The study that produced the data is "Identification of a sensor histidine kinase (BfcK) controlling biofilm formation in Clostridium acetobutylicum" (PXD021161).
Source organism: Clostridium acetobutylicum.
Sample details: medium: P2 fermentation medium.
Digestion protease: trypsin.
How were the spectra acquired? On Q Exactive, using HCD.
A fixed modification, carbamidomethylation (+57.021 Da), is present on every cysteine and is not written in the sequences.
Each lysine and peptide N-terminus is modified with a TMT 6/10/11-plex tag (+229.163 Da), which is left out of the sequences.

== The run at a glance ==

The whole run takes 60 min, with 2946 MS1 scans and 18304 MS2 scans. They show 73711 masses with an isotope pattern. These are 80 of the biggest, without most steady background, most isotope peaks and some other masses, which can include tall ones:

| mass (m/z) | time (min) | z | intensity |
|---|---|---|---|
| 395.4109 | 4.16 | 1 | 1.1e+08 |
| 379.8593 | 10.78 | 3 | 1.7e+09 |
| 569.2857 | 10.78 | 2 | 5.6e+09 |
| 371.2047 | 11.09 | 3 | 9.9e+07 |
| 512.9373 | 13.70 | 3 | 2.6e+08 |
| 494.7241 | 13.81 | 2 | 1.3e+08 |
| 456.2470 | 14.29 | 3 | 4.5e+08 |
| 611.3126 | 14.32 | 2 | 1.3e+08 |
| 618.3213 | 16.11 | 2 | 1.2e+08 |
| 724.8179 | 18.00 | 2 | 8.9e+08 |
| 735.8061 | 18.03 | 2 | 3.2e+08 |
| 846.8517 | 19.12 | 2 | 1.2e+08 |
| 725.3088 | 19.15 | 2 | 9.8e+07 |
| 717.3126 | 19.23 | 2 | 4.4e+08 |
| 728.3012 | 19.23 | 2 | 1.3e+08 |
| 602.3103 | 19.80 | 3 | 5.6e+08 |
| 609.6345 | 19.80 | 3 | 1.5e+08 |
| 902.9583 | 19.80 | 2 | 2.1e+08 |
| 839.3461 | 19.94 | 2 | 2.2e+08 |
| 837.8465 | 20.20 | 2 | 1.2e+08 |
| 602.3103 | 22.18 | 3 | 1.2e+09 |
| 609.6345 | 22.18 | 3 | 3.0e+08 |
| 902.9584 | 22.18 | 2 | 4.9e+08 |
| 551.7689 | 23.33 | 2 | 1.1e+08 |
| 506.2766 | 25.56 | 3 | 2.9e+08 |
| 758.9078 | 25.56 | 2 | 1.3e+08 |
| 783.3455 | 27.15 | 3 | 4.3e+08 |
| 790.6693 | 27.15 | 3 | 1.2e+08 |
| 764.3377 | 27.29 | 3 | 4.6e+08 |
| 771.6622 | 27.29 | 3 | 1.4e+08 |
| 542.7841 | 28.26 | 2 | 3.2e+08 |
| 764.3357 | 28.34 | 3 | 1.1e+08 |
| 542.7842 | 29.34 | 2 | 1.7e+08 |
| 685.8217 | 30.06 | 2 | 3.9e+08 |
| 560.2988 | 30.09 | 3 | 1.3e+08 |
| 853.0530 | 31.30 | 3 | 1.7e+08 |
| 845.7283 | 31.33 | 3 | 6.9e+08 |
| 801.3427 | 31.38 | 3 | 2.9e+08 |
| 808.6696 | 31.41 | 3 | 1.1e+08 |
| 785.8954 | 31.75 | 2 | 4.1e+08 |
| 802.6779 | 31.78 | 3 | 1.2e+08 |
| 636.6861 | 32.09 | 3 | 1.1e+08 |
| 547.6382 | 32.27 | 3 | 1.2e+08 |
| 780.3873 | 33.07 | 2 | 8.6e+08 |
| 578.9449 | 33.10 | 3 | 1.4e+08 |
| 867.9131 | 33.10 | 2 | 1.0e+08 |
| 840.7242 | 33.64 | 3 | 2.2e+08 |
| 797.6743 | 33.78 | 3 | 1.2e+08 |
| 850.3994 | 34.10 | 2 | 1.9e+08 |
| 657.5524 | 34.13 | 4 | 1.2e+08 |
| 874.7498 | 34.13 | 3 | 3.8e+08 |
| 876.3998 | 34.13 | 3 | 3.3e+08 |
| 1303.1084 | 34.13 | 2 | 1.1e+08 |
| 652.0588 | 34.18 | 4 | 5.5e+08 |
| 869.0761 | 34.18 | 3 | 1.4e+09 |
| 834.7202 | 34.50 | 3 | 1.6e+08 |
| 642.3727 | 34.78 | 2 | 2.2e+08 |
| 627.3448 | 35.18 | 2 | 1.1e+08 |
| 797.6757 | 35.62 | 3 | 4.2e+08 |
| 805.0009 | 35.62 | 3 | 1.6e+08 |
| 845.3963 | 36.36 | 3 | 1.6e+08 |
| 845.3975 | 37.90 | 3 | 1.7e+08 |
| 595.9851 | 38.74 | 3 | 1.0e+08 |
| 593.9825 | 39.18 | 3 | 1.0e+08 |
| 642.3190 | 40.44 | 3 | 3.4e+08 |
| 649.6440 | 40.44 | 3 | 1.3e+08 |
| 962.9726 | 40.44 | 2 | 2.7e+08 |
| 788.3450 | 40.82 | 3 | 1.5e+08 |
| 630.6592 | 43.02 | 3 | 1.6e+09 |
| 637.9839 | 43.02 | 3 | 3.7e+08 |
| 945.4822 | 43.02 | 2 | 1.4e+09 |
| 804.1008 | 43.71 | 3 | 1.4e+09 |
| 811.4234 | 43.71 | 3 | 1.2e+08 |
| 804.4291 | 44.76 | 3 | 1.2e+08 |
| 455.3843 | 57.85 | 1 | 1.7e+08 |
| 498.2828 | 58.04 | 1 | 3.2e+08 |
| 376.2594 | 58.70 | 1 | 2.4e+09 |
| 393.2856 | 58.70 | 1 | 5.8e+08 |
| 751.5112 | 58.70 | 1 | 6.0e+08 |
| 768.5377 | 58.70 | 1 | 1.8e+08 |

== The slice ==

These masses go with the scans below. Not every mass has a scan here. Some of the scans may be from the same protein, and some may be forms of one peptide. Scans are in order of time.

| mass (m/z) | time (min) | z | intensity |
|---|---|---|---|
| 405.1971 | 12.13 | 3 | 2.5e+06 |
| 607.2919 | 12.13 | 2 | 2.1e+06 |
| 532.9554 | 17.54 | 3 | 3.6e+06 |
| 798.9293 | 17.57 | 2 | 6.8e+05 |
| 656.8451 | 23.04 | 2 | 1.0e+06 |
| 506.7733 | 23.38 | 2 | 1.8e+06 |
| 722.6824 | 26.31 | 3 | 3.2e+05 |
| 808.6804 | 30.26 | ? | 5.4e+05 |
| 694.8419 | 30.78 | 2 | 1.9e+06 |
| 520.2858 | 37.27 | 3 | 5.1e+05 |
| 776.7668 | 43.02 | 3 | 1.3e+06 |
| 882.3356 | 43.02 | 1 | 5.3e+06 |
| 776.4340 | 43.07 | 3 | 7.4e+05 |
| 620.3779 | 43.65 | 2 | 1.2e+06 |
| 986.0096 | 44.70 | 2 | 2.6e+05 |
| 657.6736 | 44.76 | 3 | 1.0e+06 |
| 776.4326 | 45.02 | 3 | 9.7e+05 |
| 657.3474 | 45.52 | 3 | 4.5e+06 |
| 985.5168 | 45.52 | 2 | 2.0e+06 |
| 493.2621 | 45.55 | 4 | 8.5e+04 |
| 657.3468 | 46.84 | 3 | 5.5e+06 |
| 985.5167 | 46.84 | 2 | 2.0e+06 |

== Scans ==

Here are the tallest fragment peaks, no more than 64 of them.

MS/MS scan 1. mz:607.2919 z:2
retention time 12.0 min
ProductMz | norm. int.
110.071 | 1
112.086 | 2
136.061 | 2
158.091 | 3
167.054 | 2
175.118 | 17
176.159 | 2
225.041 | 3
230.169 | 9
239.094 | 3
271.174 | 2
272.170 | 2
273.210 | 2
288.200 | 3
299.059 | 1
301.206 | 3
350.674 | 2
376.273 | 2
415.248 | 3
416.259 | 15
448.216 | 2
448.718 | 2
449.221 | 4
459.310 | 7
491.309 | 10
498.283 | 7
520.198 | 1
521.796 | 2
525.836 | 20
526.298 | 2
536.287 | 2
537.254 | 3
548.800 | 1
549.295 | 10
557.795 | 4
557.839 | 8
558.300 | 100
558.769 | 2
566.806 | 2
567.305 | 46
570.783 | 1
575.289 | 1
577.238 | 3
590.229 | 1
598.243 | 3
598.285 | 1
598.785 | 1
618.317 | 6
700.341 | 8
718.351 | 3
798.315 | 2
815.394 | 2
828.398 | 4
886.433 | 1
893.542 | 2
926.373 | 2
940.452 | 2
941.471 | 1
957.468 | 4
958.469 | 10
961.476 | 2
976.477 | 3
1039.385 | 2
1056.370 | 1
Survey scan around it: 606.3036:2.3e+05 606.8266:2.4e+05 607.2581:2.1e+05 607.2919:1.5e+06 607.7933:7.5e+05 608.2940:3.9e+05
Interpretation: ANT(ph)SDQIR - secure, 98%
From: Zn-dependent hydrolases, glyoxylase family (CA_C1386, Q97JA0)
Peak labels: y1 175.118 | y2 288.200 | y3 416.259 | y5 618.317 | b1 301.206 | b2 415.248 | b5 798.315 | b6 926.373 | y1-17 158.091 | y2-17 271.174 | y7-98 815.394 | b3-98 498.283 | b5-98 700.341 | b6-98 828.398 | a1 273.210 | parent-98^2+ 558.300 | parent-18^2+ 598.285 | imm. R-17 112.086 | tag ion 230.169 | parent-18^2+ 13C 598.785

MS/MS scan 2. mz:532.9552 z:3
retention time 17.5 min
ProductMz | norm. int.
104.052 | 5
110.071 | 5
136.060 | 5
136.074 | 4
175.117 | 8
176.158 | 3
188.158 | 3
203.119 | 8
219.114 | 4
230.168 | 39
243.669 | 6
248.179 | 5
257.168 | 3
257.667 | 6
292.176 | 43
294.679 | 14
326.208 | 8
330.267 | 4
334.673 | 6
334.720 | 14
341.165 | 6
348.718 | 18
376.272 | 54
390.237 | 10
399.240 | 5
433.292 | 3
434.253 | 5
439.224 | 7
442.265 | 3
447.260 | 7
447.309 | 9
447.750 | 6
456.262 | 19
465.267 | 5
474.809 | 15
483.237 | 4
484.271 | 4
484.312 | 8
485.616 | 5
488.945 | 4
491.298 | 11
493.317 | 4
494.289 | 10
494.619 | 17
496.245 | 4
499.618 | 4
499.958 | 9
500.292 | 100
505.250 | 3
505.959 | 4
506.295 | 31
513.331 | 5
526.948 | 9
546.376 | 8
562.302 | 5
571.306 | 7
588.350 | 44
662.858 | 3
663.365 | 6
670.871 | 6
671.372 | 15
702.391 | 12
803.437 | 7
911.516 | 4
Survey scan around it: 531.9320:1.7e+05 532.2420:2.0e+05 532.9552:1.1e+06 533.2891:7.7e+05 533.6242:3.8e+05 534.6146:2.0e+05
Interpretation: RQS(ph)ITNPDK - secure, 99%
From: Chaperone protein DnaK (dnaK, P30721)
Peak labels: y1 376.272 | y2 491.298 | y3 588.350 | y3^2+ 294.679 | y4 702.391 | y5 803.437 | b2^2+ 257.667 | b3^2+ 341.165 | b6^2+ 505.250 | b3-98^2+ 292.176 | b4-98^2+ 348.718 | b5-98^2+ 399.240 | b5-18^2+ 439.224 | b6-98 911.516 | b6-98^2+ 456.262 | b6-18^2+ 496.245 | b8-98^2+ 562.302 | parent-98^3+ 500.292 | parent-18^3+ 526.948 | tag ion 230.168

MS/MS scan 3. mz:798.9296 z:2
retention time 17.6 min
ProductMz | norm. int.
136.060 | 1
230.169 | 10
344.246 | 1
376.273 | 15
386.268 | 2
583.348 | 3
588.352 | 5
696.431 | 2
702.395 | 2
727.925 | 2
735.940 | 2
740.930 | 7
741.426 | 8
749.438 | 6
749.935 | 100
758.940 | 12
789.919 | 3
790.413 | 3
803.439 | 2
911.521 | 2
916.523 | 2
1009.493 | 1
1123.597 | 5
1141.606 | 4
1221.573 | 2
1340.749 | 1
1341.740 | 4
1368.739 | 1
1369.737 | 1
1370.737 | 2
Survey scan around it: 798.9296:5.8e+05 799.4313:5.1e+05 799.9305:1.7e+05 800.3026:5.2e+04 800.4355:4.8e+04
Same neutral mass as scan 2, in a different charge state and at about the same time. The peaks in common include scan 2's y1, y3, y4 and y5.
Interpretation: RQS(ph)ITNPDK - secure, 99%
From: Chaperone protein DnaK (dnaK, P30721)
Peak labels: y1 376.273 | y3 588.352 | y4 702.395 | y5 803.439 | y6 916.523 | b1 386.268 | b6 1009.493 | b8 1221.573 | b3-98 583.348 | b4-98 696.431 | b6-98 911.521 | b8-98 1123.597 | parent-98^2+ 749.935 | parent-18^2+ 789.919 | parent-17^2+ 790.413 | tag ion 230.169

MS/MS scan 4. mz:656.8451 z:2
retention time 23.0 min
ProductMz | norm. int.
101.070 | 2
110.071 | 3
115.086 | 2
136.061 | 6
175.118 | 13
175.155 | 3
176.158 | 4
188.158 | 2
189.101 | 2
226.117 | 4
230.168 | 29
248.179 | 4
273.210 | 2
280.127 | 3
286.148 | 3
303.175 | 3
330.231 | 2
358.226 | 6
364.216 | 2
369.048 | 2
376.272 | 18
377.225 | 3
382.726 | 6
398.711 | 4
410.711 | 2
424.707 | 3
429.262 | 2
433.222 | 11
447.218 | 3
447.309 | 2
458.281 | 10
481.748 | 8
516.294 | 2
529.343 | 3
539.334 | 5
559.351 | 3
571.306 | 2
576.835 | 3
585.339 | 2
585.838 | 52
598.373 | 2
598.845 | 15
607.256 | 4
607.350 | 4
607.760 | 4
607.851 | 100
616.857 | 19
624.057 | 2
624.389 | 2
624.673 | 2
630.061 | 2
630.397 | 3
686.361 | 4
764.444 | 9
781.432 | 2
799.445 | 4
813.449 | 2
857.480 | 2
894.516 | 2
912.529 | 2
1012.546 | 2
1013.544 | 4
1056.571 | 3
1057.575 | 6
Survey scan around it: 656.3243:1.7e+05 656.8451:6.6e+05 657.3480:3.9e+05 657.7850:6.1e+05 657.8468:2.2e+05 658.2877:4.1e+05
Interpretation: QASTS(ph)LIQR - favoured, 70% or QAST(ph)SLIQR - outside chance, 25%
The peaks do not settle the modification site.
From: DNA translocase FtsK (ftsK, Q97I41)
Peak labels under the best match: y1 175.118 | y2 303.175 | y4 529.343 | b1 358.226 | b2 429.262 | b3 516.294 | y2-17 286.148 | y8-98 857.480 | b5-98 686.361 | b6-98 799.445 | b7-98 912.529 | a1 330.231 | parent-98^2+ 607.851 | imm. Q 101.070 | tag ion 230.168

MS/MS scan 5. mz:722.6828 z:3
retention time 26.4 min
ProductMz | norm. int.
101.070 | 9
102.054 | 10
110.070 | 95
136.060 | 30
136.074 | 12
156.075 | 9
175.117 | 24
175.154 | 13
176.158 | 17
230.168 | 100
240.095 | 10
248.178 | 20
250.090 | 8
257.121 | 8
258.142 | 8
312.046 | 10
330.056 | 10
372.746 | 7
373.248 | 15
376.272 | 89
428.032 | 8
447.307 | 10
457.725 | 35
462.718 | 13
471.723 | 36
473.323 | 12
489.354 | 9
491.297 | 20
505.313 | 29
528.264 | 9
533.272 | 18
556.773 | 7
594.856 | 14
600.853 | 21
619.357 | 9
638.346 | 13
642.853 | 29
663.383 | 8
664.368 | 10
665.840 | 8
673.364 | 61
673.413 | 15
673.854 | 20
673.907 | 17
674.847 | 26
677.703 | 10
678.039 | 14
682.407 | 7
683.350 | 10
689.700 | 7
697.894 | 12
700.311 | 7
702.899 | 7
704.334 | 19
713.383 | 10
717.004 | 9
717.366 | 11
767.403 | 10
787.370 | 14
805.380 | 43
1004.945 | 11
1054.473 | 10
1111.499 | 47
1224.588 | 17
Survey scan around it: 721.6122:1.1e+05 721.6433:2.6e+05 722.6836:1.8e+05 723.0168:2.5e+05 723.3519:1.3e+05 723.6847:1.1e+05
Interpretation: STN(deam)GNTHLGGDDFDEK - probable, 95%
From: Chaperone protein DnaK (dnaK, P30721)
Peak labels: y1 376.272 | y2 505.313 | y4 767.403 | y7 1054.473 | y8 1111.499 | y9 1224.588 | b3 533.272 | b5 704.334 | b6 805.380 | b7^2+ 471.723 | b8^2+ 528.264 | b9^2+ 556.773 | b12^2+ 700.311 | b6-18 787.370 | b7-18^2+ 462.718 | parent-17^3+ 717.004 | imm. E 102.054 | imm. H 110.070 | tag ion 230.168

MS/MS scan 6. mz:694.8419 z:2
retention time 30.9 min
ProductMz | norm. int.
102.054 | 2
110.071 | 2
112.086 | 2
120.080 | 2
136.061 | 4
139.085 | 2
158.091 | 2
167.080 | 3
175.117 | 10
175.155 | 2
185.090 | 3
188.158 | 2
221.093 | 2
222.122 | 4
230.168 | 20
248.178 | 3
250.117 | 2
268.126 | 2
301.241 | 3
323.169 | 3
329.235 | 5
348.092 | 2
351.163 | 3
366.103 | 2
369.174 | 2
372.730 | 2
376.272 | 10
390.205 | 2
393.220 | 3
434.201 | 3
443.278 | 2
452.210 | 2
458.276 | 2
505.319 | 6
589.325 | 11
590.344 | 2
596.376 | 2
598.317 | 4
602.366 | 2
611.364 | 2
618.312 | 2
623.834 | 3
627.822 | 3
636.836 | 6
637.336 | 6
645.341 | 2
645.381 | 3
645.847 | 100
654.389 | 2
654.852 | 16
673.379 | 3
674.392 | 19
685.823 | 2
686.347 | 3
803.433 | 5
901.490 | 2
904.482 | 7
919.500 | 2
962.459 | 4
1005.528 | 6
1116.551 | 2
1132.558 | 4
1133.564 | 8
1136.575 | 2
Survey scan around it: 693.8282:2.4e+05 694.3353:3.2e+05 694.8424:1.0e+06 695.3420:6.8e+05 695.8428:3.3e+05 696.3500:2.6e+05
Interpretation: VNFT(ph)VENTR - secure, 99%
From: DNA-directed RNA polymerase subunit alpha (rpoA, Q97EK6)
Peak labels: y1 175.117 | y3 390.205 | y5 618.312 | b1 329.235 | b2 443.278 | b3 590.344 | y1-17 158.091 | y8-98 962.459 | b4-98 673.379 | b6-98 901.490 | a1 301.241 | parent-98^2+ 645.847 | imm. E 102.054 | imm. R-17 112.086 | imm. F 120.080 | tag ion 230.168

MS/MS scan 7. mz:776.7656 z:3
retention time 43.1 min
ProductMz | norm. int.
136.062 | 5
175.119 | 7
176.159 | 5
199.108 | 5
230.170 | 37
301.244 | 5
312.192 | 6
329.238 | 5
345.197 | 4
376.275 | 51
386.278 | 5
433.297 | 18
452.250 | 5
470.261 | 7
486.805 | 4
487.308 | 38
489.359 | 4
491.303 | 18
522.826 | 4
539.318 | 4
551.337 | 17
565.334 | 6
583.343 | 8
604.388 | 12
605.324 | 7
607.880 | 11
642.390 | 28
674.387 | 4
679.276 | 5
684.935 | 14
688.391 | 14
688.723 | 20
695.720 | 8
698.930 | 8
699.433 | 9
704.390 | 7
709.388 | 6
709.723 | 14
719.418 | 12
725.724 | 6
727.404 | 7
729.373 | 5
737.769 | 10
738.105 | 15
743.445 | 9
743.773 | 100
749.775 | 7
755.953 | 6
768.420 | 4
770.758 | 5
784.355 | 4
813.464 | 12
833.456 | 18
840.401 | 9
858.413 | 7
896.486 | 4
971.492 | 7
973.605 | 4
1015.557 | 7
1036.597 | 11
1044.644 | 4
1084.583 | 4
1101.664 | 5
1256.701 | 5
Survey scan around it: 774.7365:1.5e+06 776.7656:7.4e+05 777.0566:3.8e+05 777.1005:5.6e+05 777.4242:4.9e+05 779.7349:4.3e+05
Interpretation: KALSDAGLS(ph)INDIDK isolated at M+1 - secure, 99%
From: Chaperone protein DnaK (dnaK, P30721)
Peak labels: y1 376.275 | y2 491.303 | y3 604.388 | y4 719.418 | y5 833.456 | b3^2+ 386.278 | b5 973.605 | b5^2+ 487.308 | b6 1044.644 | b6^2+ 522.826 | b7 1101.664 | b7^2+ 551.337 | b8^2+ 607.880 | y7-98 1015.557 | y10-98 1256.701 | b9-98^2+ 642.390 | b10-98^2+ 698.930 | b11-98^2+ 755.953 | b12-98^2+ 813.464 | parent-98^3+ 743.773 | parent-17^3+ 770.758 | tag ion 230.170 | b10-98^2+ 13C 699.433

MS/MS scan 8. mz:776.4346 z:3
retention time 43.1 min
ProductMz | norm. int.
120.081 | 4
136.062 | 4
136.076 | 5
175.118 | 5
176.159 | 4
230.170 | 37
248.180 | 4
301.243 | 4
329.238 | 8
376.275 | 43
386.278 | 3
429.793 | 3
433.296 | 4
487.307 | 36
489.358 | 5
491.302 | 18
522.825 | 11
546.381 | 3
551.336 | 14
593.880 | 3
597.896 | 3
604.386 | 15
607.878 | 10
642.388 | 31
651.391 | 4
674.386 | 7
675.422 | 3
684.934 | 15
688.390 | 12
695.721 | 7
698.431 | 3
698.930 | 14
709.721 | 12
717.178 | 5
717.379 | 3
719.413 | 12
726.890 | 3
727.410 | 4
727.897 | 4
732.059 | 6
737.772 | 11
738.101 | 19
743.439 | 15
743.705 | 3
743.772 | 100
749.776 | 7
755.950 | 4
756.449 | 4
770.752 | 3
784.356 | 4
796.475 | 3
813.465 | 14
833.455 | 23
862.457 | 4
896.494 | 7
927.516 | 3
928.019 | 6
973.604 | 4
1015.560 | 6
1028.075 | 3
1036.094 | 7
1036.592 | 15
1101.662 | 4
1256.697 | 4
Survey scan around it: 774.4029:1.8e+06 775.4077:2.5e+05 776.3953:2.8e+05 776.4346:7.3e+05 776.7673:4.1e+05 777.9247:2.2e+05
Interpretation: KALSDAGLS(ph)INDIDK - secure, 99%
From: Chaperone protein DnaK (dnaK, P30721)
Peak labels: y1 376.275 | y2 491.302 | y3 604.386 | y4 719.413 | y5 833.455 | b3^2+ 386.278 | b4^2+ 429.793 | b5 973.604 | b5^2+ 487.307 | b6^2+ 522.825 | b7 1101.662 | b7^2+ 551.336 | b8^2+ 607.878 | b12^2+ 862.457 | y7-98 1015.560 | y10-98 1256.697 | b9-98^2+ 642.388 | b10-98^2+ 698.930 | b11-98^2+ 755.950 | b12-98^2+ 813.465 | b14-98^2+ 927.516 | parent-98^3+ 743.772 | parent-17^3+ 770.752 | tag ion 230.170 | b11-98^2+ 13C 756.449 | b14-98^2+ 13C 928.019

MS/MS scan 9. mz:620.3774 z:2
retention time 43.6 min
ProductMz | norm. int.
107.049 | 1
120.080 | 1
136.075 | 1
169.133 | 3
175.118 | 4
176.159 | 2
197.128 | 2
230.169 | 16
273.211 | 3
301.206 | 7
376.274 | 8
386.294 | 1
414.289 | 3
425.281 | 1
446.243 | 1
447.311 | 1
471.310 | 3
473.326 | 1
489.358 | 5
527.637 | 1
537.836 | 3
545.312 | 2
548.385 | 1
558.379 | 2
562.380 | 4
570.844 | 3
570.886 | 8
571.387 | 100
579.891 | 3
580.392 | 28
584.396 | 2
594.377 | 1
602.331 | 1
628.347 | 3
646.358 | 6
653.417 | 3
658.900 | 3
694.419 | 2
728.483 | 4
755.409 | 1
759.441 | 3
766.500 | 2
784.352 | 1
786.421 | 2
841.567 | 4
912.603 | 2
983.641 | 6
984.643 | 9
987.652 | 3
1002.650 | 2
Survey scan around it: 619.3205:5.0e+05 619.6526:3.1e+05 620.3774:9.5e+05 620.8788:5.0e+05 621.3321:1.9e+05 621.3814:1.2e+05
Interpretation: ALGLS(ph)LK - secure, 99%
From: DNA-directed RNA polymerase subunit alpha (rpoA, Q97EK6)
Peak labels: y1 376.274 | y2 489.358 | b1 301.206 | b2 414.289 | b3 471.310 | b4 584.396 | y3-98 558.379 | y5-98 728.483 | y6-98 841.567 | b5-98 653.417 | b6-98 766.500 | a1 273.211 | a2 386.294 | parent-98^2+ 571.387 | tag ion 230.169

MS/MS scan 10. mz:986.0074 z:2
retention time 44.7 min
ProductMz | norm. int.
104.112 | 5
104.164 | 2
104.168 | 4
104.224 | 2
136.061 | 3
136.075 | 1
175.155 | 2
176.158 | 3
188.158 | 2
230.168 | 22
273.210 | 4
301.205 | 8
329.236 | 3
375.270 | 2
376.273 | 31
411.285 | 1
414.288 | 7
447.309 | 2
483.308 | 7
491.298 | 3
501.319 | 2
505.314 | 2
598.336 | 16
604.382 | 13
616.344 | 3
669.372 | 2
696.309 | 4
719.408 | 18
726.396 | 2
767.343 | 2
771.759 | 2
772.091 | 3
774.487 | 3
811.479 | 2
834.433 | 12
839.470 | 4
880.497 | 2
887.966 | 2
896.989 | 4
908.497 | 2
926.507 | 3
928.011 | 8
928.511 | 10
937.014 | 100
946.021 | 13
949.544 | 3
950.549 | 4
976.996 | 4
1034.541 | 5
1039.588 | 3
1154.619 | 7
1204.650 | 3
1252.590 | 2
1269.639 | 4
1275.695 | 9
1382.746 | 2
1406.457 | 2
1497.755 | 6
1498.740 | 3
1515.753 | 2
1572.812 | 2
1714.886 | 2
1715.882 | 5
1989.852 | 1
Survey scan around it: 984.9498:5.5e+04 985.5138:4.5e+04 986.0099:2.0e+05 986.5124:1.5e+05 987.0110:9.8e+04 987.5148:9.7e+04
Compared with scan 8, this peptide measures about 356.28 Da lighter. Shared peaks include that scan's y1, y2, y3 and y4.
Interpretation: ALSDAGLS(ph)IN(deam)DIDK - probable, 90%
From: Chaperone protein DnaK (dnaK, P30721)
Peak labels: y1 376.273 | y2 491.298 | y3 604.382 | y4 719.408 | y5 834.433 | b1 301.205 | b2 414.288 | b3 501.319 | b4 616.344 | b10 1252.590 | y13-98 1572.812 | b3-18 483.308 | b4-18 598.336 | b5-18 669.372 | b6-18 726.396 | b7-18 839.470 | b8-98 926.507 | b9-98 1039.588 | b10-98 1154.619 | b11-98 1269.639 | b13-98 1497.755 | a1 273.210 | parent-98^2+ 937.014 | parent-18^2+ 976.996 | tag ion 230.168

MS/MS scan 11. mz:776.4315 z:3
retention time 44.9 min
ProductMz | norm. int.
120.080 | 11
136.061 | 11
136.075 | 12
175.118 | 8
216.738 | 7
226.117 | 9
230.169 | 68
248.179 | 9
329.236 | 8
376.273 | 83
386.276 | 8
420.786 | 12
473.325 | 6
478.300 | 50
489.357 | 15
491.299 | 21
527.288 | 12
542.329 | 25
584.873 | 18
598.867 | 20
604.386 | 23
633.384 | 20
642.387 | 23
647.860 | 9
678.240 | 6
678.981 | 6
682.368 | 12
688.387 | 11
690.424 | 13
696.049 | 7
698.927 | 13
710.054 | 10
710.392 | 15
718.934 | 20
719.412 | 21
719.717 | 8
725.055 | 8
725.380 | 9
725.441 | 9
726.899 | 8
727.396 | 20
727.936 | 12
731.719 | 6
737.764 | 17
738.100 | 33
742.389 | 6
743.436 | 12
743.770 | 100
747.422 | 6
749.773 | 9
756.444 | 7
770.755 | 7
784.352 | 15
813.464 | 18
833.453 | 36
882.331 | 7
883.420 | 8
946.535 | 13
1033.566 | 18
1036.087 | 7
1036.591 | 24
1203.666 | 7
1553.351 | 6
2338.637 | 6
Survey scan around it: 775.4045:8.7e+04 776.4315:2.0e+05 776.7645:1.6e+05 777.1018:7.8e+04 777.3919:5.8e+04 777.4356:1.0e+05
Same precursor as scan 8, but 2 min later. A modification may sit on another residue here, which would move the fragments between the two sites. Recurring here: scan 8's b3^2+, y1, y2, y3, y4 and y5.
Interpretation: KALS(ph)DAGLSINDIDK - secure, 99%
From: Chaperone protein DnaK (dnaK, P30721)
Peak labels: y1 376.273 | y2 491.299 | y3 604.386 | y4 719.412 | y5 833.453 | y6 946.535 | y7 1033.566 | y9 1203.666 | b3^2+ 386.276 | b5^2+ 527.288 | b8^2+ 647.860 | b4-98^2+ 420.786 | b5-98^2+ 478.300 | b7-98^2+ 542.329 | b8-98^2+ 598.867 | b9-98^2+ 642.387 | b9-18^2+ 682.368 | b10-98^2+ 698.927 | b12-98^2+ 813.464 | parent-98^3+ 743.770 | parent-17^3+ 770.755 | tag ion 230.169

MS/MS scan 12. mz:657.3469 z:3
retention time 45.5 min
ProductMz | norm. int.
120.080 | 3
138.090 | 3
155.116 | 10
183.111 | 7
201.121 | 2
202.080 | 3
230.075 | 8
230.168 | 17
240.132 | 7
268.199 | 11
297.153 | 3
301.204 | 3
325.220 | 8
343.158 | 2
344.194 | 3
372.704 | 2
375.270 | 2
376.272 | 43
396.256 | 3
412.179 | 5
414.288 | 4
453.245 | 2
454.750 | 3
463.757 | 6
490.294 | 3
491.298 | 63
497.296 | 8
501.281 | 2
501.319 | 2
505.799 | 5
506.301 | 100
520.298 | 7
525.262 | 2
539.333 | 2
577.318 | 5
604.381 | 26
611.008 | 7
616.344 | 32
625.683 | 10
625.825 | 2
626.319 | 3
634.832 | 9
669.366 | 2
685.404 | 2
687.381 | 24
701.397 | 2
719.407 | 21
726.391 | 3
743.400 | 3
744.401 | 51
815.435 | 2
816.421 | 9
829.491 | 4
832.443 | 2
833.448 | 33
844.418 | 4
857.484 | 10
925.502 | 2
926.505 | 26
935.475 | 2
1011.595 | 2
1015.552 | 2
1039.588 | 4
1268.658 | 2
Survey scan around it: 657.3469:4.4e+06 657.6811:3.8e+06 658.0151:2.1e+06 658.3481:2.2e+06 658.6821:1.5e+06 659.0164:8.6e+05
Compared with scan 10, this peptide measures about 0.98 Da lighter. Recurring here: that scan's b1, b2, b3, b4, y1, y2, y3 and y4. Moved by the same mass: scan 10's y5 to 833.448.
Interpretation: ALSDAGLS(ph)INDIDK - secure, 99%
From: Chaperone protein DnaK (dnaK, P30721)
Peak labels: y1 376.272 | y2 491.298 | y3 604.381 | y4 719.407 | y5 833.448 | b1 301.204 | b2 414.288 | b3 501.319 | b4 616.344 | b5 687.381 | b6 744.401 | b7 857.484 | y4-18 701.397 | y5-18 815.435 | y5-17 816.421 | y7-98 1015.552 | b5-18 669.366 | b6-18 726.391 | b8-98 926.505 | b9-98 1039.588 | b11-98 1268.658 | a7 829.491 | int(LS-18) 183.111 | int(LS) 201.121 | int(ND-28) 202.080 | int(ND) 230.075 | int(IND) 343.158 | tag ion 230.168

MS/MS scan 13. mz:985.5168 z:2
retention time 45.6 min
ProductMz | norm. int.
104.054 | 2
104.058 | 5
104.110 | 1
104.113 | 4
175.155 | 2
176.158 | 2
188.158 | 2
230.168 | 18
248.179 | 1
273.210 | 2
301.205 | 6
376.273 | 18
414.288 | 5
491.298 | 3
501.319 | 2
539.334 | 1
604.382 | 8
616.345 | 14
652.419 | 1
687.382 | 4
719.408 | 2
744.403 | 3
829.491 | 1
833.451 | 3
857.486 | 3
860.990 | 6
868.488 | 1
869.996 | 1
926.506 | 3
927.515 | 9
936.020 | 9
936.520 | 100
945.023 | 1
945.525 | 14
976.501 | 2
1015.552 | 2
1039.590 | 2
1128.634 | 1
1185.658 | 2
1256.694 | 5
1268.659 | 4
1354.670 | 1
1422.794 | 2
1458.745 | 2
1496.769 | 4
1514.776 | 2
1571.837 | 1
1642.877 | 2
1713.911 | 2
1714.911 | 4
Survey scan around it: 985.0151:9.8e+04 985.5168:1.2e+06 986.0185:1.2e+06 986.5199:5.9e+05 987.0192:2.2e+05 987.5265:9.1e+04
The same neutral mass as scan 12, at another charge and at about the same time. Shared peaks include that scan's b5, b6, b7, y1, y2, y3, y4 and y5.
Interpretation: ALSDAGLS(ph)INDIDK - secure, 99%
From: Chaperone protein DnaK (dnaK, P30721)
Peak labels: y1 376.273 | y2 491.298 | y3 604.382 | y4 719.408 | y5 833.451 | y10 1354.670 | b1 301.205 | b2 414.288 | b3 501.319 | b4 616.345 | b5 687.382 | b6 744.403 | b7 857.486 | y7-98 1015.552 | y8-98 1128.634 | y9-98 1185.658 | y10-98 1256.694 | y12-98 1458.745 | y13-98 1571.837 | b8-98 926.506 | b9-98 1039.590 | b11-98 1268.659 | b13-98 1496.769 | a1 273.210 | a7 829.491 | parent-98^2+ 936.520 | parent-18^2+ 976.501 | tag ion 230.168

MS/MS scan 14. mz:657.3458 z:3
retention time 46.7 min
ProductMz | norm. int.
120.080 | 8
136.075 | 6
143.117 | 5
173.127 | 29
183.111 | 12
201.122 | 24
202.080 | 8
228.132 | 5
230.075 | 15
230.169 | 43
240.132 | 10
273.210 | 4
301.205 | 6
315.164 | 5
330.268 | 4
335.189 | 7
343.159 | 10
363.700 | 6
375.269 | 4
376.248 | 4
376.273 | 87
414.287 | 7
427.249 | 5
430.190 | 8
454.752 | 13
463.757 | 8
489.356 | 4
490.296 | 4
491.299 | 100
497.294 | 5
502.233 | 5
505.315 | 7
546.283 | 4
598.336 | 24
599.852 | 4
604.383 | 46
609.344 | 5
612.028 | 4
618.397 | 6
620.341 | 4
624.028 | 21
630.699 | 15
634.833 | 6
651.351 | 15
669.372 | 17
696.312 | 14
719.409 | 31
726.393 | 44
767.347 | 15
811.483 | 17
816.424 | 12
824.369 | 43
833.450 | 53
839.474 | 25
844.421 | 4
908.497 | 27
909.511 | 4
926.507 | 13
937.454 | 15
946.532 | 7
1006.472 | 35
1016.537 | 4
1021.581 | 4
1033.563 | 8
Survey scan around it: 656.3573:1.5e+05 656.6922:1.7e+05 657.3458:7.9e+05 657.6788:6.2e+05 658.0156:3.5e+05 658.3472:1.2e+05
Same precursor as scan 12. A modification may sit on another residue here, which would move the fragments between the two sites. Recurring here: scan 12's b1, b2, y1, y2, y3, y4 and y5.
Interpretation: ALS(ph)DAGLSINDIDK - secure, 99%
From: Chaperone protein DnaK (dnaK, P30721)
Peak labels: y1 376.273 | y2 491.299 | y3 604.383 | y4 719.409 | y5 833.450 | y6 946.532 | y7 1033.563 | b1 301.205 | b2 414.287 | b4 696.312 | b5 767.347 | b6 824.369 | b7 937.454 | y5-17 816.424 | y7-17 1016.537 | b4-98 598.336 | b5-98 669.372 | b6-98 726.393 | b7-98 839.474 | b8-98 926.507 | b8-18 1006.472 | a1 273.210 | int(LS-28) 173.127 | int(LS-18) 183.111 | int(LS) 201.122 | int(ND-28) 202.080 | int(IN) 228.132 | int(ND) 230.075 | int(SIN) 315.164 | int(IND) 343.159 | int(SIND) 430.190 | tag ion 230.169

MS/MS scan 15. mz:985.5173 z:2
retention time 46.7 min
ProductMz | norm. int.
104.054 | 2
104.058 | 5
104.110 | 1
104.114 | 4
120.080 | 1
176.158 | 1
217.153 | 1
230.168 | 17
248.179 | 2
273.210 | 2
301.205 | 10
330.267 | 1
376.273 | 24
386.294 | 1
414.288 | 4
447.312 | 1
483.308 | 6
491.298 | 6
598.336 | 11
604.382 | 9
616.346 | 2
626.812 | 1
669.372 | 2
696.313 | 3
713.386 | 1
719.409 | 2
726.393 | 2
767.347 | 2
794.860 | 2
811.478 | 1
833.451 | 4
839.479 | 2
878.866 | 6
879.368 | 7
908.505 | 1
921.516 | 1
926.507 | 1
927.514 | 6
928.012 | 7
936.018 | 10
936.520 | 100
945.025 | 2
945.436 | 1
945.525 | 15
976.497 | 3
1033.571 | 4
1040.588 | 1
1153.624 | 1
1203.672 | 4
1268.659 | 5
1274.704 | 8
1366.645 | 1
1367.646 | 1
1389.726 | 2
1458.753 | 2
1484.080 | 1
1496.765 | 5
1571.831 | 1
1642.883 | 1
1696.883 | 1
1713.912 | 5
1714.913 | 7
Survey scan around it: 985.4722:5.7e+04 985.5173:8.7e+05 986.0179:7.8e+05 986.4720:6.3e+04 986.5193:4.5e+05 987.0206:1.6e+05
The same precursor as scan 13. A modification may sit on another residue here, which would move the fragments between the two sites. The peaks in common include that scan's b1, b2, y1, y2, y3, y4 and y5.
Interpretation: ALS(ph)DAGLSINDIDK - secure, 99%
From: Chaperone protein DnaK (dnaK, P30721)
Peak labels: y1 376.273 | y2 491.298 | y3 604.382 | y4 719.409 | y5 833.451 | y7 1033.571 | y9 1203.672 | y10 1274.704 | y11 1389.726 | b1 301.205 | b2 414.288 | b4 696.313 | b5 767.347 | b11 1366.645 | y12-98 1458.753 | y13-98 1571.831 | b3-98 483.308 | b4-98 598.336 | b5-98 669.372 | b6-98 726.393 | b7-98 839.479 | b8-98 926.507 | b10-98 1153.624 | b11-98 1268.659 | b13-98 1496.765 | a1 273.210 | a2 386.294 | parent-98^2+ 936.520 | parent-18^2+ 976.497 | tag ion 230.168 | b11 13C 1367.646

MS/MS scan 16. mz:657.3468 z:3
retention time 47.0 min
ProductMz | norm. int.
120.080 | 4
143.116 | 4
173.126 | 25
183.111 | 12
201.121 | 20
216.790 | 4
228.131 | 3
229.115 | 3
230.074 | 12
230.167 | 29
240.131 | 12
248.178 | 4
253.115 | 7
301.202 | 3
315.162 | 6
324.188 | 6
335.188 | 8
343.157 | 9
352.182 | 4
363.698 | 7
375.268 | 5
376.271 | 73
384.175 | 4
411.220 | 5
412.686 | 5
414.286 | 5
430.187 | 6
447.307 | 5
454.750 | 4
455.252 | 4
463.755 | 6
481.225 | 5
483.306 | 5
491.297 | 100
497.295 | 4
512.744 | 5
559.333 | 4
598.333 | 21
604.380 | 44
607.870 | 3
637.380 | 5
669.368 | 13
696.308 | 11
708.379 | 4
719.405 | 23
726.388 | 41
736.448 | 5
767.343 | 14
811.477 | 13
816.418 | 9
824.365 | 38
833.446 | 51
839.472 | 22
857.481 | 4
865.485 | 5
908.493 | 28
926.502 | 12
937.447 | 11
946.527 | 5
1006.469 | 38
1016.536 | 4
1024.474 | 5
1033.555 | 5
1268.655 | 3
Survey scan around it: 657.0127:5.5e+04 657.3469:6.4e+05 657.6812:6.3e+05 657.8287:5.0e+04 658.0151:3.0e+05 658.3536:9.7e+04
Same precursor as scan 12. A modification may sit on another residue here, which would move the fragments between the two sites. Shared peaks include that scan's b1, b2, y1, y2, y3, y4 and y5.
Interpretation: ALS(ph)DAGLSINDIDK - secure, 99%
From: Chaperone protein DnaK (dnaK, P30721)
Peak labels: y1 376.271 | y2 491.297 | y3 604.380 | y4 719.405 | y5 833.446 | y6 946.527 | y7 1033.555 | b1 301.202 | b2 414.286 | b4 696.308 | b5 767.343 | b6 824.365 | b7 937.447 | b8 1024.474 | y5-17 816.418 | y7-17 1016.536 | b3-98 483.306 | b4-98 598.333 | b5-98 669.368 | b6-98 726.388 | b7-98 839.472 | b8-98 926.502 | b8-18 1006.469 | b11-98 1268.655 | int(LS-28) 173.126 | int(LS-18) 183.111 | int(LS) 201.121 | int(IN) 228.131 | int(DI) 229.115 | int(ND) 230.074 | int(SIN) 315.162 | int(IND) 343.157 | int(SIND) 430.187 | tag ion 230.167

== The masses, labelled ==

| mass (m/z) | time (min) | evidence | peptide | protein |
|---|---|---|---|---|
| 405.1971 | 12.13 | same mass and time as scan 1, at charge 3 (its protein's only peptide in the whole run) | ANT(ph)SDQIR | Zn-dependent hydrolases, glyoxylase family (Q97JA0) (rests on one peptide) |
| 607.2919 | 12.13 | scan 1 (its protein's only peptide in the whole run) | ANT(ph)SDQIR | Zn-dependent hydrolases, glyoxylase family (Q97JA0) (rests on one peptide) |
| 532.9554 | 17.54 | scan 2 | RQS(ph)ITNPDK | dnaK |
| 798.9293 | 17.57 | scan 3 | RQS(ph)ITNPDK | dnaK |
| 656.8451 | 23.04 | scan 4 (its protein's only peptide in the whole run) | QASTS(ph)LIQR (site uncertain) | ftsK (rests on one peptide) |
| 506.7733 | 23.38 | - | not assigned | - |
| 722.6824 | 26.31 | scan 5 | STN(deam)GNTHLGGDDFDEK | dnaK |
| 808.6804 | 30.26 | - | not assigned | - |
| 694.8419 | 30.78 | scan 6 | VNFT(ph)VENTR | rpoA |
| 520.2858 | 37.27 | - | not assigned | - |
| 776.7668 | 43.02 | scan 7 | KALSDAGLS(ph)INDIDK isolated at M+1 | dnaK |
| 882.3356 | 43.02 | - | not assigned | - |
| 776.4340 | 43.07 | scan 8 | KALSDAGLS(ph)INDIDK | dnaK |
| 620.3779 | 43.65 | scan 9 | ALGLS(ph)LK | rpoA |
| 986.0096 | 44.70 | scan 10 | ALSDAGLS(ph)IN(deam)DIDK | dnaK |
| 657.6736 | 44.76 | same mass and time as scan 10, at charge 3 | ALSDAGLS(ph)IN(deam)DIDK | dnaK |
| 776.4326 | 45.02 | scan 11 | KALS(ph)DAGLSINDIDK | dnaK |
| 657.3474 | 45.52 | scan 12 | ALSDAGLS(ph)INDIDK | dnaK |
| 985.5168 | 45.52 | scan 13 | ALSDAGLS(ph)INDIDK | dnaK |
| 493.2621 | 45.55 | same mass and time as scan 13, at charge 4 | ALSDAGLS(ph)INDIDK | dnaK |
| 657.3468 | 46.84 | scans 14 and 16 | ALS(ph)DAGLSINDIDK | dnaK |
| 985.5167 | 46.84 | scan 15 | ALS(ph)DAGLSINDIDK | dnaK |

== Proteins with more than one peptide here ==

- Scans 2, 3, 5, 7, 8, 10, 11, 12, 13, 14, 15 and 16: 4 peptides of Chaperone protein DnaK (dnaK, P30721). These scans cover residues 56-64, 192-207 and 294-308 of its 615 residues.
- Scans 6 and 9: 2 peptides of DNA-directed RNA polymerase subunit alpha (rpoA, Q97EK6). These scans cover residues 176-184 and 305-311 of its 315 residues.